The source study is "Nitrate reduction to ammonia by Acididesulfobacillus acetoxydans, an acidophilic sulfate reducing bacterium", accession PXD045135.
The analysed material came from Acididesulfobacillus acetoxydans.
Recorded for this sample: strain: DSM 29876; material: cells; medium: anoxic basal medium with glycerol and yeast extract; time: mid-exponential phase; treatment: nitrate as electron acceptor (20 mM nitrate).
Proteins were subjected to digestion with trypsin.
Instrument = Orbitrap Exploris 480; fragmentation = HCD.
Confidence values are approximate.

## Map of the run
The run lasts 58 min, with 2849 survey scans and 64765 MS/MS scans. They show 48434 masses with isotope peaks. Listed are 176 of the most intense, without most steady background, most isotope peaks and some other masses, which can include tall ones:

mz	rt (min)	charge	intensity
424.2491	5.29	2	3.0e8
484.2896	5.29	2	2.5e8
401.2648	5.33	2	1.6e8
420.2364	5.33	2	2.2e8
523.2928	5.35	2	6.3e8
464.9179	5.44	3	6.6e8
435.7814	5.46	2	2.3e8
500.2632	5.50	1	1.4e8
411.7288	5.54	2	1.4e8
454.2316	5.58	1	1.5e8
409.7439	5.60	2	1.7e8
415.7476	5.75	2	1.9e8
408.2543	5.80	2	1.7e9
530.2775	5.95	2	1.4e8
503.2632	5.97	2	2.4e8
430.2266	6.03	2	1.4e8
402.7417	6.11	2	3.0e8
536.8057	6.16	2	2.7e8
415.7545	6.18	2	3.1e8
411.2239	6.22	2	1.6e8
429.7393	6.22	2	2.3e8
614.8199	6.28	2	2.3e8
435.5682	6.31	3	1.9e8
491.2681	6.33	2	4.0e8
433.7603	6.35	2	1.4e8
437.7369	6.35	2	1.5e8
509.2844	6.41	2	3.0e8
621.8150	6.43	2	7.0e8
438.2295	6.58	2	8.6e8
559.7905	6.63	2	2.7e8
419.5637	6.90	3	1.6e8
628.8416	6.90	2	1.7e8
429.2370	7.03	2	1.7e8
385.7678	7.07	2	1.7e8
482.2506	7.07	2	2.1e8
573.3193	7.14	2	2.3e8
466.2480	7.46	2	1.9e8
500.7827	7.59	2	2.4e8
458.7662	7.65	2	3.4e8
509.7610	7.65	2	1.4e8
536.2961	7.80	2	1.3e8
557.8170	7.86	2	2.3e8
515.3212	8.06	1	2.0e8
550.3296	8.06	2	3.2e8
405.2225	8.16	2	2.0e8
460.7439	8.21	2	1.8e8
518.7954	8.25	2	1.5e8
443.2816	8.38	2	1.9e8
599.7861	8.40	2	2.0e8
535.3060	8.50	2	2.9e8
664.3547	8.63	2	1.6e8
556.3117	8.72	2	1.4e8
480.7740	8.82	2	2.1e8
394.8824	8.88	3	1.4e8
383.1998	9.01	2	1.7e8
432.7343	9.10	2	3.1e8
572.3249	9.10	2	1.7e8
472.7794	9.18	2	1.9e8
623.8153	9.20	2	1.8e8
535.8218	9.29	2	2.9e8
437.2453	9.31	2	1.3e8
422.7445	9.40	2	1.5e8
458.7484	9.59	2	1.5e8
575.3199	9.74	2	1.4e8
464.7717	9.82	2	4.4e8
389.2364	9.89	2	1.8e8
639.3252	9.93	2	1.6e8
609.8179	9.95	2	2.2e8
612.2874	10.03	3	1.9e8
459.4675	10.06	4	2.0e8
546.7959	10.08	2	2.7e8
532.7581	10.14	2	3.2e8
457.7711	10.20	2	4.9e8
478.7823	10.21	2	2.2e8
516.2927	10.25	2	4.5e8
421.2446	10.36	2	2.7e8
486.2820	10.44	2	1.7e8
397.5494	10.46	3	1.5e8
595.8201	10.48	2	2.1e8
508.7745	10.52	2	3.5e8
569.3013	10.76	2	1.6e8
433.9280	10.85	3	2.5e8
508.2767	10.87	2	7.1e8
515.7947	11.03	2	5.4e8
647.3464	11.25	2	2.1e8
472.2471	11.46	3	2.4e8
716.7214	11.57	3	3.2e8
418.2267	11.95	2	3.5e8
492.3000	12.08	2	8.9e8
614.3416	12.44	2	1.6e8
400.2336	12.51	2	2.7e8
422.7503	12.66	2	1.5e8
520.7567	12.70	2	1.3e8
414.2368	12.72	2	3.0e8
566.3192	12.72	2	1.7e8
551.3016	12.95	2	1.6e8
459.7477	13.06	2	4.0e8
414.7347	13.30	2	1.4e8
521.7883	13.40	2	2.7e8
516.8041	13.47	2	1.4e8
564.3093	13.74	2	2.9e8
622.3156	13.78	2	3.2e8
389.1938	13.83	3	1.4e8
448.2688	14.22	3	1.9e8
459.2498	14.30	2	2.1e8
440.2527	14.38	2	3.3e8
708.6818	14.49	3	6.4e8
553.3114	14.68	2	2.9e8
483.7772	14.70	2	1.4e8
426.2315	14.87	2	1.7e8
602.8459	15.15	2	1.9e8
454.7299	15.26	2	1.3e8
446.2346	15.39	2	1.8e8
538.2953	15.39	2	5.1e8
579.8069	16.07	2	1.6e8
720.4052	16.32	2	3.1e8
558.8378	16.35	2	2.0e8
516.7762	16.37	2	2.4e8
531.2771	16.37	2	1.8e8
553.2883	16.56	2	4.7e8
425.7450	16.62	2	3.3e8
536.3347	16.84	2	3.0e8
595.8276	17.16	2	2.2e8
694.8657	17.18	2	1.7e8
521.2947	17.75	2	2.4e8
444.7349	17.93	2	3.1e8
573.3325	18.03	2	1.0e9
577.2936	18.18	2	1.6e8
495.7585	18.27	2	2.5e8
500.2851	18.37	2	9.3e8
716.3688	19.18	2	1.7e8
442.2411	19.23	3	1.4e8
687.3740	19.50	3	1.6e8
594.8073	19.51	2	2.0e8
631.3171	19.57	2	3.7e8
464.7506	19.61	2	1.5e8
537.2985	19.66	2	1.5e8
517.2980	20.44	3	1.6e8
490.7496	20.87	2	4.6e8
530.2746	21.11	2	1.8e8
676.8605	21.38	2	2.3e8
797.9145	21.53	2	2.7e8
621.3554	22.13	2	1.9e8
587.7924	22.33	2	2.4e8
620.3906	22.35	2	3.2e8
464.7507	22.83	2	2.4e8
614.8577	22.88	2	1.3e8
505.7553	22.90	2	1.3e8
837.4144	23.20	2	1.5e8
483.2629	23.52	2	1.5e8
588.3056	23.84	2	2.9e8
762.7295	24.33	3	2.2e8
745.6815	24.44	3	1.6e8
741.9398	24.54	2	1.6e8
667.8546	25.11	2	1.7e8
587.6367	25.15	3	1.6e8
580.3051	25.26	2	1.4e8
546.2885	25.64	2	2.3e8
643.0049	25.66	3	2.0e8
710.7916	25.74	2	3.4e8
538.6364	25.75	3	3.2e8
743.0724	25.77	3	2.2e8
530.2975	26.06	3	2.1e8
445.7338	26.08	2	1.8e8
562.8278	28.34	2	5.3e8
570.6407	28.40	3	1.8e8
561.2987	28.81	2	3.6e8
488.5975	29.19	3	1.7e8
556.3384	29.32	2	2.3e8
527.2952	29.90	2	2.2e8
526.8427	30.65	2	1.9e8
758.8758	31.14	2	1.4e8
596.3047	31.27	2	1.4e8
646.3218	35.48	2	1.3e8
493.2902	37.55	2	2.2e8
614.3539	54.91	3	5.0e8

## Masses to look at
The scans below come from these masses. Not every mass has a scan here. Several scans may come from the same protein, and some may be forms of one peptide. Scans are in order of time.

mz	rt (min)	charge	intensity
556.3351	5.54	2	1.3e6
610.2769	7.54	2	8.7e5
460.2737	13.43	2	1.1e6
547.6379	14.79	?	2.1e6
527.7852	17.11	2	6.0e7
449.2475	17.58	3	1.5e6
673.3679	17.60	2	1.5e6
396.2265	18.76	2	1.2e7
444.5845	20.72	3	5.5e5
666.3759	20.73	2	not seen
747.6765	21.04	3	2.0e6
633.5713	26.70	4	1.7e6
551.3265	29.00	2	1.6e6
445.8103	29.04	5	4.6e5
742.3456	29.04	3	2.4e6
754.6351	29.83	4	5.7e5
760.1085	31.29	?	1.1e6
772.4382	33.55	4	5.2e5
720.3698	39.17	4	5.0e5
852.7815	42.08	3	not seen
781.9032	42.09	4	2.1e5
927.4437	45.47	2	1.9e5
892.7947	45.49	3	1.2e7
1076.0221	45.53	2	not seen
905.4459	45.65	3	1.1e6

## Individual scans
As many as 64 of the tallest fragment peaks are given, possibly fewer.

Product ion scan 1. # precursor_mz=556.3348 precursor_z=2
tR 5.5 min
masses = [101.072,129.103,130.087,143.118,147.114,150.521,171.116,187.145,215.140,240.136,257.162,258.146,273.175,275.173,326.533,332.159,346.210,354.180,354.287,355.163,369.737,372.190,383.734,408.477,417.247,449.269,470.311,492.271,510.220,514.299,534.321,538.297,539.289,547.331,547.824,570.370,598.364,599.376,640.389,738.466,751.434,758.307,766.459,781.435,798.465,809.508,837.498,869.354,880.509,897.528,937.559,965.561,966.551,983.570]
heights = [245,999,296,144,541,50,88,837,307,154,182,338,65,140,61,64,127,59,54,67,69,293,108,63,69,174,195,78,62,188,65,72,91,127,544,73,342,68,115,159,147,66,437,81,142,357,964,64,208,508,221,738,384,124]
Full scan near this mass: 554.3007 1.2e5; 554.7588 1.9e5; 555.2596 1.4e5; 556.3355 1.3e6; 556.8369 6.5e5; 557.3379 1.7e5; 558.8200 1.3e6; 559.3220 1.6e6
Marked peaks: 147.11 y1, 275.17 y2, 346.21 y3, 417.25 y4, 514.30 y5, 798.47 y7, 897.53 y8, 449.27 y8^2, 215.14 b2, 470.31 b4, 598.36 b5, 766.46 b7, 383.73 b7^2, 837.50 b8, 965.56 b9, 129.10 y1-18, 130.09 y1-17, 257.16 y2-18, 258.15 y2-17, 781.44 y7-17, 880.51 y8-17, 187.15 a2, 738.47 a7, 809.51 a8, 937.56 a9, 547.33 p-18^2, 547.82 p-17^2, 240.14 int. PAA, 101.07 immonium Q
Sequence: TIVRQPAAQK
Estimated confidence: secure, 99%
Next best: n/a

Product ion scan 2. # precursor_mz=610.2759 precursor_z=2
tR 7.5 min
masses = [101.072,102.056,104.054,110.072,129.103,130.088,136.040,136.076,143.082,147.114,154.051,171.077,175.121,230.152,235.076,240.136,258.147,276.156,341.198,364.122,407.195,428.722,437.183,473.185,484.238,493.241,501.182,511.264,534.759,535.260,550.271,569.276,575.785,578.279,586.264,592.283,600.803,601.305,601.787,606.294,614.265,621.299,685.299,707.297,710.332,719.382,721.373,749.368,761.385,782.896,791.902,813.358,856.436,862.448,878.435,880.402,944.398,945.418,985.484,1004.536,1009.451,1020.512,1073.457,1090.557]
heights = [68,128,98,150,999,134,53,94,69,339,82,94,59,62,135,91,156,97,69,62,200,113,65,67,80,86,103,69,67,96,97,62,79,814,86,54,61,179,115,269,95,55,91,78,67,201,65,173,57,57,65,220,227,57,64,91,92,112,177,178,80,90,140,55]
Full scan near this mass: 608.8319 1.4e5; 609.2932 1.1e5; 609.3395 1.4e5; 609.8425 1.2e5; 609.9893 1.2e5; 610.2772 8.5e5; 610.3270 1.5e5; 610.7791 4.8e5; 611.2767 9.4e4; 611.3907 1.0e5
Marked peaks: 147.11 y1, 276.16 y2, 407.20 y3, 535.26 y4, 606.29 y5, 719.38 y6, 856.44 y7, 428.72 y7^2, 985.48 y8, 493.24 y8^2, 235.08 b2, 364.12 b3, 501.18 b4, 614.27 b5, 685.30 b6, 813.36 b7, 944.40 b8, 1073.46 b9, 129.10 y1-18, 130.09 y1-17, 258.15 y2-18, 484.24 y8-18^2, 171.08 b2-64, 437.18 b4-64, 621.30 b6-64, 880.40 b8-64, 1009.45 b9-64, 473.19 a4, 578.28 p-64^2, 101.07 immonium Q, 102.06 immonium E, 104.05 immonium M, 110.07 immonium H
Sequence: SM[+15.9949]EHLAQMEK
Estimated confidence: probable, 90%
Next best: n/a

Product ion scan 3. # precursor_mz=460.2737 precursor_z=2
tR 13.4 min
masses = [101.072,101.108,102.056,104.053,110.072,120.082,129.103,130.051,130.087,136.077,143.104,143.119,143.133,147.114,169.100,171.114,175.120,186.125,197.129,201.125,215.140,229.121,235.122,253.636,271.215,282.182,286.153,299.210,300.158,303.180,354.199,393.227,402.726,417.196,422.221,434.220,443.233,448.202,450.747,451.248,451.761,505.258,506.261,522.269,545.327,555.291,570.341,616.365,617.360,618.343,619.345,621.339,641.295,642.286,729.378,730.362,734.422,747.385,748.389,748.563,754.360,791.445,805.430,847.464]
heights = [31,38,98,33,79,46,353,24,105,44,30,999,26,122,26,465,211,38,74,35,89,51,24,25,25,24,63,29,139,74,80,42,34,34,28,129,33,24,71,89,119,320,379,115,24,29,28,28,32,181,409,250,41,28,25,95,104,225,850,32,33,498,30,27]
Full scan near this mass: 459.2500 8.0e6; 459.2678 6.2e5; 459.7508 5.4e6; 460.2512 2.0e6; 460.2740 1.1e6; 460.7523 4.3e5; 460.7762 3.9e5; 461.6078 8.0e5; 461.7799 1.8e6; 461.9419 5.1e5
Marked peaks: 175.12 y1, 393.23 y3, 522.27 y4, 621.34 y5, 734.42 y6, 791.45 y7, 186.13 b2, 299.21 b3, 169.10 b2-17, 282.18 b3-17, 101.11 a1, 271.22 a3, 451.76 p-17^2, 102.06 immonium E, 120.08 immonium F
Sequence: KGIVEFAR
Estimated confidence: secure, 99%
Next best: n/a
Probably mixed in: AVEIAMQR [z=2] - 171.11 b2, 300.16 b3, 303.18 y2, 434.22 y3, 505.26 y4, 618.34 y5, 747.39 y6

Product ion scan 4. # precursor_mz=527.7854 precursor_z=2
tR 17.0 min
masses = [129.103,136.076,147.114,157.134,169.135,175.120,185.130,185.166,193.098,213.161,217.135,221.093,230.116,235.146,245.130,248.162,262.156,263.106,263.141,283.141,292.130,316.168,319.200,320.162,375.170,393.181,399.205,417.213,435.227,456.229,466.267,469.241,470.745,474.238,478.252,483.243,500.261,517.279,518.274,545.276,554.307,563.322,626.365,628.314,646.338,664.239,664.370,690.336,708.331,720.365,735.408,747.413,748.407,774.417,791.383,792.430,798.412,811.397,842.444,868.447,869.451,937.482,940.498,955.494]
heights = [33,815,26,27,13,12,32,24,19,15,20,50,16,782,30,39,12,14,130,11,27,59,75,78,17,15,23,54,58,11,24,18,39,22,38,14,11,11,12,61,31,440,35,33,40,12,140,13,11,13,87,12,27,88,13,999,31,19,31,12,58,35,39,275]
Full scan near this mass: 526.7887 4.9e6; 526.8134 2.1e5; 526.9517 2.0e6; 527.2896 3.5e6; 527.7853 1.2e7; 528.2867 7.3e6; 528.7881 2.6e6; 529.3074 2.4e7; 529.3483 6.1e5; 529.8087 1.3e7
Marked peaks: 147.11 y1, 248.16 y2, 319.20 y3, 466.27 y4, 563.32 y5, 664.37 y6, 735.41 y7, 792.43 y8, 955.49 y9, 478.25 y9^2, 263.14 b2, 320.16 b3, 129.10 y1-18, 774.42 y8-18, 937.48 y9-18, 469.24 y9-18^2, 245.13 b2-18, 474.24 b5-18, 235.15 a2, 193.10 int. YG-28, 221.09 int. YG, 230.12 int. GAT, 292.13 int. YGA, 316.17 int. PFA, 393.18 int. YGAT, 417.21 int. ATPF, 136.08 immonium Y
Sequence: VYGATPFATK
Estimated confidence: secure, 99%
Next best: n/a

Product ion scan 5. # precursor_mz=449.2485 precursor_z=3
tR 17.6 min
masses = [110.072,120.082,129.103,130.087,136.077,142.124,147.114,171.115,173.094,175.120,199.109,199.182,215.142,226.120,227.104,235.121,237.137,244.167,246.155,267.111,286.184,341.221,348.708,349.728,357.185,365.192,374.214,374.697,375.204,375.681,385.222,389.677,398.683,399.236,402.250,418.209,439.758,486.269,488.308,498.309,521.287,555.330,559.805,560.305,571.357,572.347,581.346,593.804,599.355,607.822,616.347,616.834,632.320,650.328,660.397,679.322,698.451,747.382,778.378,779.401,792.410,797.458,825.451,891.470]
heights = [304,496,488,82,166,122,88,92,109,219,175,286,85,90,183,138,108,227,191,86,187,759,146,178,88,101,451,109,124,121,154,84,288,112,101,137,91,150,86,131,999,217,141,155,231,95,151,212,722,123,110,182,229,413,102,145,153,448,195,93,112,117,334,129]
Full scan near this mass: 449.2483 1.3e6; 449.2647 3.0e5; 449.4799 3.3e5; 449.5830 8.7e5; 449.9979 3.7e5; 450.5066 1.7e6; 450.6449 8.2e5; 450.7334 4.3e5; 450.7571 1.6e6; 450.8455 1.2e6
Marked peaks: 175.12 y1, 246.16 y2, 374.21 y3, 521.29 y4, 650.33 y5, 747.38 y6, 385.22 b3, 498.31 b4, 599.36 b5, 348.71 b6^2, 825.45 b7, 632.32 y5-18, 365.19 y6-18^2, 607.82 y10-18^2, 581.35 b5-18, 571.36 a5, 797.46 a7, 171.12 int. TP-28, 199.11 int. TP, 215.14 int. LT, 227.10 int. PE, 486.27 int. DRLT, 120.08 immonium F
Sequence: LDRLTPEFQAR
Estimated confidence: secure, 99%
Next best: n/a

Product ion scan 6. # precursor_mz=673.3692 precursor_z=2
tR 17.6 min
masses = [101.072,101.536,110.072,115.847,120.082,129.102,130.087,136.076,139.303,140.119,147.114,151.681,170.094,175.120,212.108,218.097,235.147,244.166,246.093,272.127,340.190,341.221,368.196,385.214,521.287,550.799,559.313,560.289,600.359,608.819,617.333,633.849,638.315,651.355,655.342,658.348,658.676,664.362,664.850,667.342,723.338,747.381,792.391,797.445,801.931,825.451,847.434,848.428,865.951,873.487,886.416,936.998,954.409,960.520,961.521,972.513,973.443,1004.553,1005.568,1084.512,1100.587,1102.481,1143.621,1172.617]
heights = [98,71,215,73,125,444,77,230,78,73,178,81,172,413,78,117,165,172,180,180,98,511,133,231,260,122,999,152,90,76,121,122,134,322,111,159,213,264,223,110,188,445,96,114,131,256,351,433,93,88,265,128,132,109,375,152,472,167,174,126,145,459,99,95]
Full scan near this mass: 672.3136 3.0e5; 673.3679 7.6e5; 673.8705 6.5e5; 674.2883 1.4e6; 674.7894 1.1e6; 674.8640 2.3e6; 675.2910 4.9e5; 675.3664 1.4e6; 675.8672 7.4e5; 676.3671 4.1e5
The same neutral mass as scan 5, in a different charge state and at about the same time. Recurring here: scan 5's b3, b7, y1, y4 and y6.
Marked peaks: 175.12 y1, 521.29 y4, 747.38 y6, 848.43 y7, 961.52 y8, 559.31 y9^2, 385.21 b3, 825.45 b7, 972.51 b8, 1100.59 b9, 550.80 b9^2, 368.20 b3-17, 340.19 b6-17^2, 664.36 p-18^2, 664.85 p-17^2, 101.07 immonium Q, 120.08 immonium F
Sequence: LDRLTPEFQAR
Estimated confidence: secure, 99%
Next best: n/a

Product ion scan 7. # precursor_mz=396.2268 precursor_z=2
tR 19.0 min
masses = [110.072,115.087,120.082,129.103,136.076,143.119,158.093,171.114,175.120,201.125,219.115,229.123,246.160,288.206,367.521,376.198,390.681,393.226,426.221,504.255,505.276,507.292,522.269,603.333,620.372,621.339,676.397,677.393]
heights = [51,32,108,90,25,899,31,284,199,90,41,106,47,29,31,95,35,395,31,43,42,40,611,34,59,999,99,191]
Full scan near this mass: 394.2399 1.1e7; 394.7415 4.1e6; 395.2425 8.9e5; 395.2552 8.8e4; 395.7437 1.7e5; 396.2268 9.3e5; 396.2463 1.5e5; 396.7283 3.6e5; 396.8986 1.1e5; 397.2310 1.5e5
Compared with scan 3, the neutral mass is about 128.09 Da lighter. The peaks in common include that scan's y1, y3, y4 and y5. Moved by the same mass: that scan's b3 to 171.11 (b2 here).
Marked peaks: 175.12 y1, 246.16 y2, 393.23 y3, 522.27 y4, 621.34 y5, 171.11 b2, 158.09 y1-17, 376.20 y3-17, 504.26 y4-18, 603.33 y5-18, 143.12 a2, 219.12 int. FA, 120.08 immonium F
Sequence: GIVEFAR
Estimated confidence: secure, 99%
Next best: n/a

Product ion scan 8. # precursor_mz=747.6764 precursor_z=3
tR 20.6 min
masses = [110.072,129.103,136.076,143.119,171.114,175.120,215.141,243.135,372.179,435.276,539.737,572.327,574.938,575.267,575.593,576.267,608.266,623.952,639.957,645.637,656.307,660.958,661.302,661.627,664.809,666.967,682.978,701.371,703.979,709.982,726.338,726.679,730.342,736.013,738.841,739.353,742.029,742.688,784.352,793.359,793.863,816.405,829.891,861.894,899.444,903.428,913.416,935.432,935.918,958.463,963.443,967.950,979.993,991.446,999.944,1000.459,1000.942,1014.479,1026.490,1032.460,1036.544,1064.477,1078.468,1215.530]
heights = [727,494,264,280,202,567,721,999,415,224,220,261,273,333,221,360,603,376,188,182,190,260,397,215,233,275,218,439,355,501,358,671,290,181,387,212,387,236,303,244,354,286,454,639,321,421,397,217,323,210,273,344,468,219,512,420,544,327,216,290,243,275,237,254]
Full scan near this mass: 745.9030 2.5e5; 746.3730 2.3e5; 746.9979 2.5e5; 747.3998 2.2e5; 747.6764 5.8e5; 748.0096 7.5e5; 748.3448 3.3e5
Marked peaks: 175.12 y1, 435.28 y3, 572.33 y4, 701.37 y5, 816.41 y6, 963.44 y7, 1078.47 y8, 539.74 y8^2, 1215.53 y9, 608.27 y9^2, 664.81 y10^2, 793.36 y12^2, 861.89 y13^2, 935.43 y14^2, 623.95 y14^3, 999.94 y15^2, 666.97 y15^3, 1064.48 y16^2, 709.98 y16^3, 243.14 b2, 372.18 b3, 656.31 b5, 913.42 b7, 1026.49 b8, 899.44 y7-64, 576.27 y9-64^2, 829.89 y13-64^2, 903.43 y14-64^2, 967.95 y15-64^2, 991.45 y15-17^2, 215.14 a2, 110.07 immonium H, 793.86 y12^2+i
Sequence: IEEFHQEIHDM[+15.9949]DEHLFR
Estimated confidence: secure, 99%
Next best: n/a

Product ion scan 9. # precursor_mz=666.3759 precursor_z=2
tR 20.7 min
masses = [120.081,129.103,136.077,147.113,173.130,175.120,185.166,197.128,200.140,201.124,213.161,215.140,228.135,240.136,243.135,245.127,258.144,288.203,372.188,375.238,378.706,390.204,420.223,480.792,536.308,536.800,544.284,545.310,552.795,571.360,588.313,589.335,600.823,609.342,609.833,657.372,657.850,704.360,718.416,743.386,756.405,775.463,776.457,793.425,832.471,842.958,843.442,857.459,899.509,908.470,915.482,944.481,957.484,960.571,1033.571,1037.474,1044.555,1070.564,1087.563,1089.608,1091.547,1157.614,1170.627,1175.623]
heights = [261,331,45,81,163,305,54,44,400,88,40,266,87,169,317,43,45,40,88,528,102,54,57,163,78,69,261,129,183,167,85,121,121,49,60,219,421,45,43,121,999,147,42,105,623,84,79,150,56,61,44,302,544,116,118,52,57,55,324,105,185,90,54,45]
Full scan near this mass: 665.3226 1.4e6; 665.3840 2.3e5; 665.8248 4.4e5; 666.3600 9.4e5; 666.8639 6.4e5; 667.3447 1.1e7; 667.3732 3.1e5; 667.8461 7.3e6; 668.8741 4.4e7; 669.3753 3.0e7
Marked peaks: 175.12 y1, 288.20 y2, 571.36 y5, 718.42 y6, 775.46 y7, 832.47 y8, 960.57 y9, 480.79 y9^2, 1089.61 y10, 545.31 y10^2, 609.83 y11^2, 243.14 b2, 1044.56 b10, 1157.61 b11, 536.31 y10-18^2, 536.80 y10-17^2, 600.82 y11-18^2, 743.39 b7-18, 372.19 b7-18^2, 215.14 a2, 657.37 p-18^2, 657.85 p-17^2, 120.08 immonium F
Sequence: LEEKGGFPSVLR
Estimated confidence: secure, 99%
Next best: n/a
Probably mixed in: NIPFRDVDISR [z=2] - 228.14 b2, 375.24 y3, 589.34 y5, 704.36 y6, 957.48 b8, 1070.56 b9

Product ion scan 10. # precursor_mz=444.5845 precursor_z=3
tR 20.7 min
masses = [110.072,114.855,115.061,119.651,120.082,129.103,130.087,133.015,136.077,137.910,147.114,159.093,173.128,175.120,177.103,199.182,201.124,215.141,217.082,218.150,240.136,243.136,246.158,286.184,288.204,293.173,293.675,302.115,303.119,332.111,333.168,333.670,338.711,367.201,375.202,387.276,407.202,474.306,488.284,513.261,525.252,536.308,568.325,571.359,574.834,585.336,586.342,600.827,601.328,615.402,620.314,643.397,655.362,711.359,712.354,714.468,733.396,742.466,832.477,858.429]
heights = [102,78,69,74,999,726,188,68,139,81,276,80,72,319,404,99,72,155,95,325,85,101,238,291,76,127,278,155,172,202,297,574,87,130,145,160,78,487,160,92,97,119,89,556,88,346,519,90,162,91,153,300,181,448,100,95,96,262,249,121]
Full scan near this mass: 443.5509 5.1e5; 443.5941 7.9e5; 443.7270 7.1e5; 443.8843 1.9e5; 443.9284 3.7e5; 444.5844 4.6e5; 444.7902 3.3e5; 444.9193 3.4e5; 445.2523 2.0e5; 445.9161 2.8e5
Same neutral mass as scan 9, at another charge and at about the same time. Recurring here: that scan's b2, y1, y2, y5 and y8.
Marked peaks: 175.12 y1, 288.20 y2, 387.28 y3, 474.31 y4, 571.36 y5, 286.18 y5^2, 832.48 y8, 243.14 b2, 858.43 b8, 536.31 y10-18^2, 600.83 y11-18^2, 601.33 y11-17^2, 215.14 a2, 120.08 immonium F
Sequence: LEEKGGFPSVLR
Estimated confidence: secure, 99%
Next best: n/a

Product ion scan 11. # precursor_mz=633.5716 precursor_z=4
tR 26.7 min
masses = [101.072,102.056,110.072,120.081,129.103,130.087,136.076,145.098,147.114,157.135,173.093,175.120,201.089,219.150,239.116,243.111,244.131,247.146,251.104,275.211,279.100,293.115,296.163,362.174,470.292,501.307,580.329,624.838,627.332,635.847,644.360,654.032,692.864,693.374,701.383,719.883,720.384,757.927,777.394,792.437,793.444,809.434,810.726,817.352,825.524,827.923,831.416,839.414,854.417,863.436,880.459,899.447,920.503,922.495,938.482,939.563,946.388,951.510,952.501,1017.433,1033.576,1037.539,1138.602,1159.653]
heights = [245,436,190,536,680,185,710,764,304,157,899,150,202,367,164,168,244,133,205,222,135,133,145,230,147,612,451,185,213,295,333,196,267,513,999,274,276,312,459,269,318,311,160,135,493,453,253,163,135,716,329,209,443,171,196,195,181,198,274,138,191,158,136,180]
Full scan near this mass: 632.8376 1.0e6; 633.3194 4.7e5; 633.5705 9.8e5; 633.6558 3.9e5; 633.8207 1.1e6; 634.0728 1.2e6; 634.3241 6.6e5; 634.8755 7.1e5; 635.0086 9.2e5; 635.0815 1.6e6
Marked peaks: 147.11 y1, 275.21 y2, 501.31 y4, 825.52 y7, 939.56 y8, 470.29 y8^2, 1159.65 y10, 580.33 y10^2, 644.36 y11^2, 701.38 y12^2, 757.93 y13^2, 793.44 y14^2, 922.50 y16^2, 247.15 b2, 362.17 b3, 817.35 b6, 946.39 b7, 1017.43 b8, 129.10 y1-18, 130.09 y1-17, 635.85 y11-17^2, 692.86 y12-17^2, 219.15 a2, 201.09 int. EA, 243.11 int. NQ, 251.10 int. DY-28, 279.10 int. DY, 293.12 int. YE, 101.07 immonium Q, 102.06 immonium E, 120.08 immonium F, 136.08 immonium Y
Sequence: VFDYYEEALNQGYNPVKPEKK
Estimated confidence: secure, 99%
Next best: n/a
Probably mixed in: TAATDGYNAIQVGFGEKR [z=3] - 173.09 b2, 175.12 y1, 244.13 b3, 693.37 y6, 792.44 y7, 920.50 y8

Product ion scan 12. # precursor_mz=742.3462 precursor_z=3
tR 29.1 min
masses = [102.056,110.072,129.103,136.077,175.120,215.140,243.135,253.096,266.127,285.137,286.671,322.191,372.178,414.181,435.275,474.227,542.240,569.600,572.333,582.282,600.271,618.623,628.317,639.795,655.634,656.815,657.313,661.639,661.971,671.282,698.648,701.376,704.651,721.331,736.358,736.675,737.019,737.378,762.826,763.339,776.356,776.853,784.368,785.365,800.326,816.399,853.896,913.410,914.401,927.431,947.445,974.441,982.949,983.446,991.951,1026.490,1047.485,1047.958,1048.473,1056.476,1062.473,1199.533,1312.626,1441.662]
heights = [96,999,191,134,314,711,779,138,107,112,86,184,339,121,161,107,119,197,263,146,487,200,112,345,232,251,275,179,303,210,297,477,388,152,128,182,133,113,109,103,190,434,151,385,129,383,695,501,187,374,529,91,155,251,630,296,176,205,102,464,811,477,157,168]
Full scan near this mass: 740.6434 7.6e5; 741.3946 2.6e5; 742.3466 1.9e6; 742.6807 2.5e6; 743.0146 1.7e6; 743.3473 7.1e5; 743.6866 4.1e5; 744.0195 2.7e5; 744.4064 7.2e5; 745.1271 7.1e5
Compared with scan 8, the neutral mass is about 15.99 Da lighter. The peaks in common include that scan's b3, b7, b8, y1, y3, y4, y5 and y6. Moved by the same mass, divided by the ion's charge: that scan's y7 to 947.45, y8 to 1062.47, y9 to 1199.53, y9^2 to 600.27, y10^2 to 656.82.
Marked peaks: 175.12 y1, 322.19 y2, 435.28 y3, 572.33 y4, 286.67 y4^2, 701.38 y5, 816.40 y6, 947.45 y7, 474.23 y7^2, 1062.47 y8, 1199.53 y9, 600.27 y9^2, 1312.63 y10, 656.82 y10^2, 1441.66 y11, 721.33 y11^2, 785.37 y12^2, 853.90 y13^2, 927.43 y14^2, 618.62 y14^3, 991.95 y15^2, 661.64 y15^3, 1056.48 y16^2, 704.65 y16^3, 243.14 b2, 372.18 b3, 784.37 b6, 913.41 b7, 1026.49 b8, 582.28 b9^2, 639.80 b10^2, 762.83 b12^2, 776.36 y12-18^2, 776.85 y12-17^2, 982.95 y15-18^2, 983.45 y15-17^2, 1047.96 y16-17^2, 215.14 a2, 736.68 p-17^3, 253.10 int. HD, 266.13 int. HQ, 285.14 int. FH, 414.18 int. EFH, 542.24 int. EFHQ, 102.06 immonium E, 110.07 immonium H, 657.31 y10^2+i, 661.97 y15^3+i
Sequence: IEEFHQEIHDMDEHLFR
Estimated confidence: secure, 99%
Next best: n/a

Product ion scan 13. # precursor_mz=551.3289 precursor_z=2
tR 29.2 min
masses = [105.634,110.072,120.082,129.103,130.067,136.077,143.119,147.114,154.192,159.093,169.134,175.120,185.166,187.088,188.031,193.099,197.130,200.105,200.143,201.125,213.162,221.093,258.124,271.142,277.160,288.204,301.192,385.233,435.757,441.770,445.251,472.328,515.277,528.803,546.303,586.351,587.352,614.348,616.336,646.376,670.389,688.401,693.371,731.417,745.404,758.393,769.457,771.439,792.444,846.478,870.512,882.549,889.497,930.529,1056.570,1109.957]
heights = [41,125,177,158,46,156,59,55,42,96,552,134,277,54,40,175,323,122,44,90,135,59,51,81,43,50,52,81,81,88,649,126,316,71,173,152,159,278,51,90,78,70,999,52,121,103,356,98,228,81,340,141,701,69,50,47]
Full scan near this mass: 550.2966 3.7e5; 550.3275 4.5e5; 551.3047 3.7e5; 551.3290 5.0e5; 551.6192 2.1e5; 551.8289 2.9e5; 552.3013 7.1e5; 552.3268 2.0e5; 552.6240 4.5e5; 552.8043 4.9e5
Marked peaks: 175.12 y1, 546.30 y5, 693.37 y6, 792.44 y7, 889.50 y8, 445.25 y8^2, 213.16 b2, 870.51 b8, 185.17 a2, 169.13 int. PV-28, 197.13 int. PV, 120.08 immonium F
Sequence: VLPVFSNIGR
Estimated confidence: secure, 99%
Next best: n/a

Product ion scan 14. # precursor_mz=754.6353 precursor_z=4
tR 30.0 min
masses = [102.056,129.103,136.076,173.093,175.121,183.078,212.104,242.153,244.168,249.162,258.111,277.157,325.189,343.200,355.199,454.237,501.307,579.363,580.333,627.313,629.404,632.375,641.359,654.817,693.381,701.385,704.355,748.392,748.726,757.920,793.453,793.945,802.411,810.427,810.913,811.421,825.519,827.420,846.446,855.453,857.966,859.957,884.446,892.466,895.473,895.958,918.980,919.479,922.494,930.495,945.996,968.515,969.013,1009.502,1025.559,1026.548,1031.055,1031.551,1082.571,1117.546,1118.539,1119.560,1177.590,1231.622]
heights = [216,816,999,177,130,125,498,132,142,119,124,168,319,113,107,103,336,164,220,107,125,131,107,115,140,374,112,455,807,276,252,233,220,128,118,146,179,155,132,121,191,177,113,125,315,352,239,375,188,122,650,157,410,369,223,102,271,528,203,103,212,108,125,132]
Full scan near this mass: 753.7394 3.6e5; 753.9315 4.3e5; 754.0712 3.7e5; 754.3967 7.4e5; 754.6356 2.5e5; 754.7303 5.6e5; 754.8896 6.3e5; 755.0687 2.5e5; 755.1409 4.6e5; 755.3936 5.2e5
Against scan 11, this peptide measures about 484.25 Da heavier. Shared peaks include that scan's y4, y7, y10^2, y12^2, y13^2, y14^2 and y16^2. Moved by the same mass: scan 11's b3 to 846.45 (b7 here).
Marked peaks: 501.31 y4, 629.40 y5, 825.52 y7, 580.33 y10^2, 701.39 y12^2, 757.92 y13^2, 793.45 y14^2, 857.97 y15^2, 922.49 y16^2, 242.15 b2, 846.45 b7, 1009.50 b8, 129.10 y1-18, 343.20 int. DKV, 355.20 int. KPE, 102.06 immonium E, 136.08 immonium Y
Sequence: LQDKVFDYYEEALNQGYNPVKPEKK
Estimated confidence: secure, 99%
Next best: n/a

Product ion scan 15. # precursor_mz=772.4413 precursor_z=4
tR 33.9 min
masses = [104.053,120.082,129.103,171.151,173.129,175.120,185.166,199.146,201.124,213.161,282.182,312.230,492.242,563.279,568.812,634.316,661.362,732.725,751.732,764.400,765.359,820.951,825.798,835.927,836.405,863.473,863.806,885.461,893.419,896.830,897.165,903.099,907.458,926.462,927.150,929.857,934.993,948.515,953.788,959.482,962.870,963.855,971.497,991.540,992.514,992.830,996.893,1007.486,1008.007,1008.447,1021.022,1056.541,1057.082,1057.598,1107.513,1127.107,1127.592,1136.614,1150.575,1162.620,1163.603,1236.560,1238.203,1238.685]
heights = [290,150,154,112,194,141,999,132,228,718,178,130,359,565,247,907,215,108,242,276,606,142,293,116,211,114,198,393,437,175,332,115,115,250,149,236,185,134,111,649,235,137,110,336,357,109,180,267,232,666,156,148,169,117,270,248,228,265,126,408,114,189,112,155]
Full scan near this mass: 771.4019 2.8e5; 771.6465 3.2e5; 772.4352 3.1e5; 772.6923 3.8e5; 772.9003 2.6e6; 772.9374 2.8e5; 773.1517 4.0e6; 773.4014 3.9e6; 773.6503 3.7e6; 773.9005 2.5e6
Marked peaks: 175.12 y1, 1057.08 y19^2, 1238.20 y22^2, 863.81 y23^3, 896.83 y24^3, 929.86 y25^3, 962.87 y26^3, 201.12 b2, 825.80 b22^3, 863.47 b23^3, 282.18 b3-18, 1136.61 b20-18^2, 173.13 a2, 897.17 y24^3+i
Sequence: VTVVVNPQHYGEILDVLREKGQIPAGVR
Estimated confidence: probable, 90%
Next best: n/a
Probably mixed in: IVVAYDKTGKPITTHDLEVDGAMAAWMR [z=4] - 213.16 b2, 312.23 b3, 492.24 y3, 563.28 y4, 634.32 y5, 661.36 b6, 765.36 y6, 893.42 y8, 1008.45 y9, 1107.51 y10, 1236.56 y11

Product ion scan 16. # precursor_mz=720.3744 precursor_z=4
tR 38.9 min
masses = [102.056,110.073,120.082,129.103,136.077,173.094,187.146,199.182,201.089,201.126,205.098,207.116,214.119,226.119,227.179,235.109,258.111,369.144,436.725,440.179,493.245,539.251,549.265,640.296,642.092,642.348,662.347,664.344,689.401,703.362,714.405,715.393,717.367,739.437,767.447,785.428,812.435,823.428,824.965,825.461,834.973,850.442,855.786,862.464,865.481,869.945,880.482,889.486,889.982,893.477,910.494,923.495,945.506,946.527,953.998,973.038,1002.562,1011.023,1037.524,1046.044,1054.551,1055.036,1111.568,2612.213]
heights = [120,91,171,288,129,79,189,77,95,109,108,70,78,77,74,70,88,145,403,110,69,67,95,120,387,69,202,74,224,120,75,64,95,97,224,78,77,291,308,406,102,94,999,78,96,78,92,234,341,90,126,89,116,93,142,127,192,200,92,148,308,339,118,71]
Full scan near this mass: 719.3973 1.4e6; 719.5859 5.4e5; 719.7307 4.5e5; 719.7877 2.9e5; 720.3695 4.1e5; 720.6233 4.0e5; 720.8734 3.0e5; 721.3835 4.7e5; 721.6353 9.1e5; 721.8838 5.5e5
Marked peaks: 689.40 y13^2, 767.45 y15^2, 824.97 y16^2, 889.49 y17^2, 954.00 y18^2, 1011.02 y19^2, 1054.55 y20^2, 703.36 y20^3, 893.48 y26^3, 201.09 b2, 129.10 y1-18, 880.48 y17-18^2, 945.51 y18-17^2, 1046.04 y20-17^2, 369.14 b4-18, 440.18 b5-18, 539.25 b6-18, 640.30 b7-18, 102.06 a1, 173.09 a2, 214.12 int. AAA, 258.11 int. AAD, 136.08 immonium Y, 825.46 y16^2+i, 889.98 y17^2+i
Sequence: EAADAVTLSNEEDGVAAAIEKYALRGSK
Estimated confidence: probable, 90%
Next best: n/a

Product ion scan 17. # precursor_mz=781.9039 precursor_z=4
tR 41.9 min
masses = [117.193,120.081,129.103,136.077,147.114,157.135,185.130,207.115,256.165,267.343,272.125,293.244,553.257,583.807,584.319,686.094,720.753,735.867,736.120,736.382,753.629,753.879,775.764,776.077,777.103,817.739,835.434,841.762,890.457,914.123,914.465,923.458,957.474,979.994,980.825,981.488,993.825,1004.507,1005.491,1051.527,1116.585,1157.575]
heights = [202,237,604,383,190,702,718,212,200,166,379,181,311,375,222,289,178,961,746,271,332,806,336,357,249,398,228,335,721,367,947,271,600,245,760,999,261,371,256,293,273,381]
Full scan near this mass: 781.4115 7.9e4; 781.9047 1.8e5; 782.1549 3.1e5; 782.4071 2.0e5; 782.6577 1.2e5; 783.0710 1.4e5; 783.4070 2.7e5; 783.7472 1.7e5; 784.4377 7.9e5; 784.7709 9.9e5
Marked peaks: 147.11 y1, 890.46 y7, 583.81 y9^2, 1157.58 y19^2, 914.12 y23^3, 980.83 y25^3, 735.87 y25^4, 1004.51 y26^3, 753.63 y26^4, 185.13 b2, 256.17 b3, 979.99 b18^2, 817.74 b22^3, 129.10 y1-18, 157.14 a2, 272.13 int. AAE, 120.08 immonium F, 136.08 immonium Y, 736.12 y25^4+i, 753.88 y26^4+i, 914.47 y23^3+i
Sequence: LAAEAFAHTAEYDRLIADYLESRLEEK
Estimated confidence: probable, 90%
Next best: n/a

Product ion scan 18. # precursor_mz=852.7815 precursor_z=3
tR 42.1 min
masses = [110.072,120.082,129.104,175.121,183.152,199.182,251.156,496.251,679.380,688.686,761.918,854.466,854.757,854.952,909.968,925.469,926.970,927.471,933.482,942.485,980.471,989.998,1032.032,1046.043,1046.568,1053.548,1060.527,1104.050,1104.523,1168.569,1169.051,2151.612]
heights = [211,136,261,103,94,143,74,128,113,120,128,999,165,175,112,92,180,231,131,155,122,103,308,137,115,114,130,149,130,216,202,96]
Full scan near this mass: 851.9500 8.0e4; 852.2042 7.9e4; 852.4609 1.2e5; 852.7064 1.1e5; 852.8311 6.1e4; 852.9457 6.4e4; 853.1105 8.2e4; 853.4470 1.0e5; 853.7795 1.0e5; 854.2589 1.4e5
Marked peaks: no assignments
Sequence: not identified

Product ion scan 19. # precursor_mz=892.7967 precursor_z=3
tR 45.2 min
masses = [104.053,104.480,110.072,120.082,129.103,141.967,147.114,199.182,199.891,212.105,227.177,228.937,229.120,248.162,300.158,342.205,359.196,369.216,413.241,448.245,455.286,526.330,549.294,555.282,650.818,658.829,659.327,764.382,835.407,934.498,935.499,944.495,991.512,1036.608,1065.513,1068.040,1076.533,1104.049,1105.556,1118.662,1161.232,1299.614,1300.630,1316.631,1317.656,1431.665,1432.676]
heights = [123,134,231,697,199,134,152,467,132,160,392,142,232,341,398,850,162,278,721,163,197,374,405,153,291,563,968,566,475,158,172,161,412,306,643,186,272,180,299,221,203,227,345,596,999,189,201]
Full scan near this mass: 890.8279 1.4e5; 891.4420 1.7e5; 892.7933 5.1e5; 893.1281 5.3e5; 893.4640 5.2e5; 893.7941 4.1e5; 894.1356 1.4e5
Marked peaks: 147.11 y1, 248.16 y2, 448.25 y4, 549.29 y5, 764.38 y7, 934.50 y9, 991.51 y10, 1105.56 y11, 658.83 y13^2, 227.18 b2, 342.21 b3, 455.29 b4, 526.33 b5, 129.10 y1-18, 359.20 y3-18, 1299.61 y13-17, 199.18 a2, 212.11 int. PN, 229.12 int. ID, 300.16 int. DLA, 369.22 int. LAPS, 413.24 int. IDLA, 120.08 immonium F, 935.50 y9+i
Sequence: LIDLAPSIAGFFDPNNGGLSQTAETK
Estimated confidence: secure, 99%
Next best: n/a

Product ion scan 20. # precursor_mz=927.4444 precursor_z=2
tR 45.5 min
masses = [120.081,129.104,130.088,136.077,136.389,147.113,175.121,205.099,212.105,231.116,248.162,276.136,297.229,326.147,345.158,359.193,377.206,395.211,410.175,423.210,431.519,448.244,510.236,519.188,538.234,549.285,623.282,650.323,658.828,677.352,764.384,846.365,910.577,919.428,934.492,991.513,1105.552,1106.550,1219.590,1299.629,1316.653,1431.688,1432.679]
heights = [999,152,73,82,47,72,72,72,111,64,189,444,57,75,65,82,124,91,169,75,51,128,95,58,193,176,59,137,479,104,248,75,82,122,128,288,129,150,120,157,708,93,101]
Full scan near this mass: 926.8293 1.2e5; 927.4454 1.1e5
Against scan 19, the neutral mass is about 822.49 Da lighter. The two peak together, so the shorter may have broken off the longer in the ion source. The peaks in common include that scan's y2, y4, y5, y7, y9, y10, y11 and y13^2.
Marked peaks: 147.11 y1, 248.16 y2, 377.21 y3, 448.24 y4, 549.29 y5, 677.35 y6, 764.38 y7, 934.49 y9, 991.51 y10, 1105.55 y11, 1219.59 y12, 1316.65 y13, 658.83 y13^2, 1431.69 y14, 276.14 b3, 423.21 b4, 538.23 b5, 129.10 y1-18, 130.09 y1-17, 359.19 y3-18, 1299.63 y13-17, 650.32 y13-17^2, 395.21 a4, 510.24 a5, 205.10 int. GF, 212.11 int. PN, 326.15 int. PNN, 410.18 int. FFD, 120.08 immonium F, 1106.55 y11+i, 1432.68 y14+i
Sequence: AGFFDPNNGGLSQTAETK
Estimated confidence: secure, 99%
Next best: n/a

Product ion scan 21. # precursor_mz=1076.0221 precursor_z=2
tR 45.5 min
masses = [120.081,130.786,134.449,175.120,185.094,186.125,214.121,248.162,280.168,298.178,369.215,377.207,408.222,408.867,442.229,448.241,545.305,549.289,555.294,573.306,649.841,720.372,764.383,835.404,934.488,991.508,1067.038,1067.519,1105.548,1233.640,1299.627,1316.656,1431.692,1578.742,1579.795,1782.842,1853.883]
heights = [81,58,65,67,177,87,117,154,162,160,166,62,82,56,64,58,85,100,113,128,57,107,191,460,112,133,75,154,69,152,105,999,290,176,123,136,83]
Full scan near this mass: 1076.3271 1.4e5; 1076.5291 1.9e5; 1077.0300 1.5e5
Against scan 20, this peptide measures about 297.16 Da heavier. Recurring here: that scan's y4, y5, y7, y9, y10, y11, y13 and y14. Shifted by that mass: that scan's b4 to 720.37 (b7 here), b5 to 835.40 (b8 here).
Marked peaks: 248.16 y2, 377.21 y3, 448.24 y4, 549.29 y5, 764.38 y7, 934.49 y9, 991.51 y10, 1105.55 y11, 1316.66 y13, 1431.69 y14, 1578.74 y15, 1782.84 y17, 1853.88 y18, 185.09 b2, 298.18 b3, 369.22 b4, 573.31 b6, 720.37 b7, 835.40 b8, 1299.63 y13-17, 280.17 b3-18, 408.22 b5-18, 555.29 b6-18, 1067.04 p-18^2, 1067.52 p-17^2, 120.08 immonium F
Sequence: PSIAGFFDPNNGGLSQTAETK
Estimated confidence: secure, 99%
Next best: n/a

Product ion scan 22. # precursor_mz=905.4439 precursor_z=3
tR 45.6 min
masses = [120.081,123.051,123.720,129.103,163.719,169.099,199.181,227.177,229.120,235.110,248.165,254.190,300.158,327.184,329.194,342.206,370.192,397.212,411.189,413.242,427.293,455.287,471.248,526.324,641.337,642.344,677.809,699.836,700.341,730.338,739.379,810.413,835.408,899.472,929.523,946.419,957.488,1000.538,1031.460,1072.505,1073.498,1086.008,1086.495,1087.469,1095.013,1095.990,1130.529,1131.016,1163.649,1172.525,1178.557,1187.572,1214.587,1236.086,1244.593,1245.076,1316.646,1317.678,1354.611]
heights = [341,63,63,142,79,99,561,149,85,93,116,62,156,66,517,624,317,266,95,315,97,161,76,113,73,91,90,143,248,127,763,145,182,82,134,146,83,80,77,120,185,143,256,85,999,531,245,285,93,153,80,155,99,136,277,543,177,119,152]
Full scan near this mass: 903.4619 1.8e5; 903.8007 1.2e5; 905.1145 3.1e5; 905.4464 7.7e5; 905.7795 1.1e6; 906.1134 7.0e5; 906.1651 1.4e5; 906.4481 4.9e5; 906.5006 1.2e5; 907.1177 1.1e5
Marked peaks: 248.17 y2, 1354.61 y13, 677.81 y13^2, 946.42 y18^2, 1095.01 y21^2, 1130.53 y22^2, 1244.59 y24^2, 227.18 b2, 342.21 b3, 455.29 b4, 526.32 b5, 129.10 y1-18, 1086.01 y21-18^2, 1086.50 y21-17^2, 1178.56 y23-17^2, 1236.09 y24-17^2, 199.18 a2, 300.16 int. DLA, 397.21 int. DLAP, 413.24 int. IDLA, 120.08 immonium F
Sequence: LIDLAPSIAGFFDPNNGGLSQTAETK with a calcium ion in place of two protons (+37.947 Da); the site is not settled
Estimated confidence: uncertain, 40%
Next best: something unlisted, uncertain, 60%

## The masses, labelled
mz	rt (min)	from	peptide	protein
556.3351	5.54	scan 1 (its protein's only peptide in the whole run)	TIVRQPAAQK	Uncharacterized protein (A0A8S0XVM3) (rests on one peptide)
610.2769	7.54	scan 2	SM[+15.9949]EHLAQMEK	purH
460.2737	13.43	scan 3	KGIVEFAR	purH
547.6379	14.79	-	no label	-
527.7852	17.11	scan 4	VYGATPFATK	Uncharacterized protein (A0A8S0X2Z7)
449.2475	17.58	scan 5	LDRLTPEFQAR	Cof protein (A0A8S0WKY3)
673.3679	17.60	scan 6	LDRLTPEFQAR	Cof protein (A0A8S0WKY3)
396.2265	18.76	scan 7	GIVEFAR	purH
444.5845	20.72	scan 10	LEEKGGFPSVLR	purH
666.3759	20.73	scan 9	LEEKGGFPSVLR	purH
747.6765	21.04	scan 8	IEEFHQEIHDM[+15.9949]DEHLFR	Uncharacterized protein (A0A8S0X2Z7)
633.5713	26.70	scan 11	VFDYYEEALNQGYNPVKPEKK	Uncharacterized protein (A0A8S0Y0J5)
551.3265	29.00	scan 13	VLPVFSNIGR	Glycoside hydrolase superfamily (A0A8S0W464)
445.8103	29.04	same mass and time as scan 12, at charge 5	IEEFHQEIHDMDEHLFR	Uncharacterized protein (A0A8S0X2Z7)
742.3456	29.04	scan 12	IEEFHQEIHDMDEHLFR	Uncharacterized protein (A0A8S0X2Z7)
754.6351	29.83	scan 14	LQDKVFDYYEEALNQGYNPVKPEKK	Uncharacterized protein (A0A8S0Y0J5)
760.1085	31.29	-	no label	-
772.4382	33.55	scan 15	VTVVVNPQHYGEILDVLREKGQIPAGVR	purH
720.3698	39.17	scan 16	EAADAVTLSNEEDGVAAAIEKYALRGSK	Cof protein (A0A8S0WKY3)
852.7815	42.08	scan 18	no label	-
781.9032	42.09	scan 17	LAAEAFAHTAEYDRLIADYLESRLEEK	purH
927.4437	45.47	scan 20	AGFFDPNNGGLSQTAETK	Uncharacterized protein (A0A8S0X2Z7)
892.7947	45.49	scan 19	LIDLAPSIAGFFDPNNGGLSQTAETK	Uncharacterized protein (A0A8S0X2Z7)
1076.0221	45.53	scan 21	PSIAGFFDPNNGGLSQTAETK	Uncharacterized protein (A0A8S0X2Z7)
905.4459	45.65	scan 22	LIDLAPSIAGFFDPNNGGLSQTAETK + a calcium ion in place of two protons (+37.947 Da) (site open) (only a guess)	Uncharacterized protein (A0A8S0X2Z7), if the peptide is right

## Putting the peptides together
- Scans 2, 3, 7, 9, 10, 15 and 17: 6 peptides of Bifunctional purine biosynthesis protein PurH (purH, A0A8S0VWK8). These scans cover residues 13-20, 79-88, 140-167 and 170-204 of its 510 residues.
- Scans 4, 8, 12, 19, 20 and 21: 5 peptides of Uncharacterized protein (DEACI_0266, A0A8S0X2Z7). These scans cover residues 126-151, 231-247 and 254-263 of its 264 residues. Scan 22 may belong here too.
- Scans 5, 6 and 16: 2 peptides of Cof protein (DEACI_0321, A0A8S0WKY3). These scans cover residues 160-170 and 243-270 of its 273 residues.
- Scans 11 and 14: 2 peptides of Uncharacterized protein (DEACI_4030, A0A8S0Y0J5). These scans cover residues 100-124 of its 124 residues.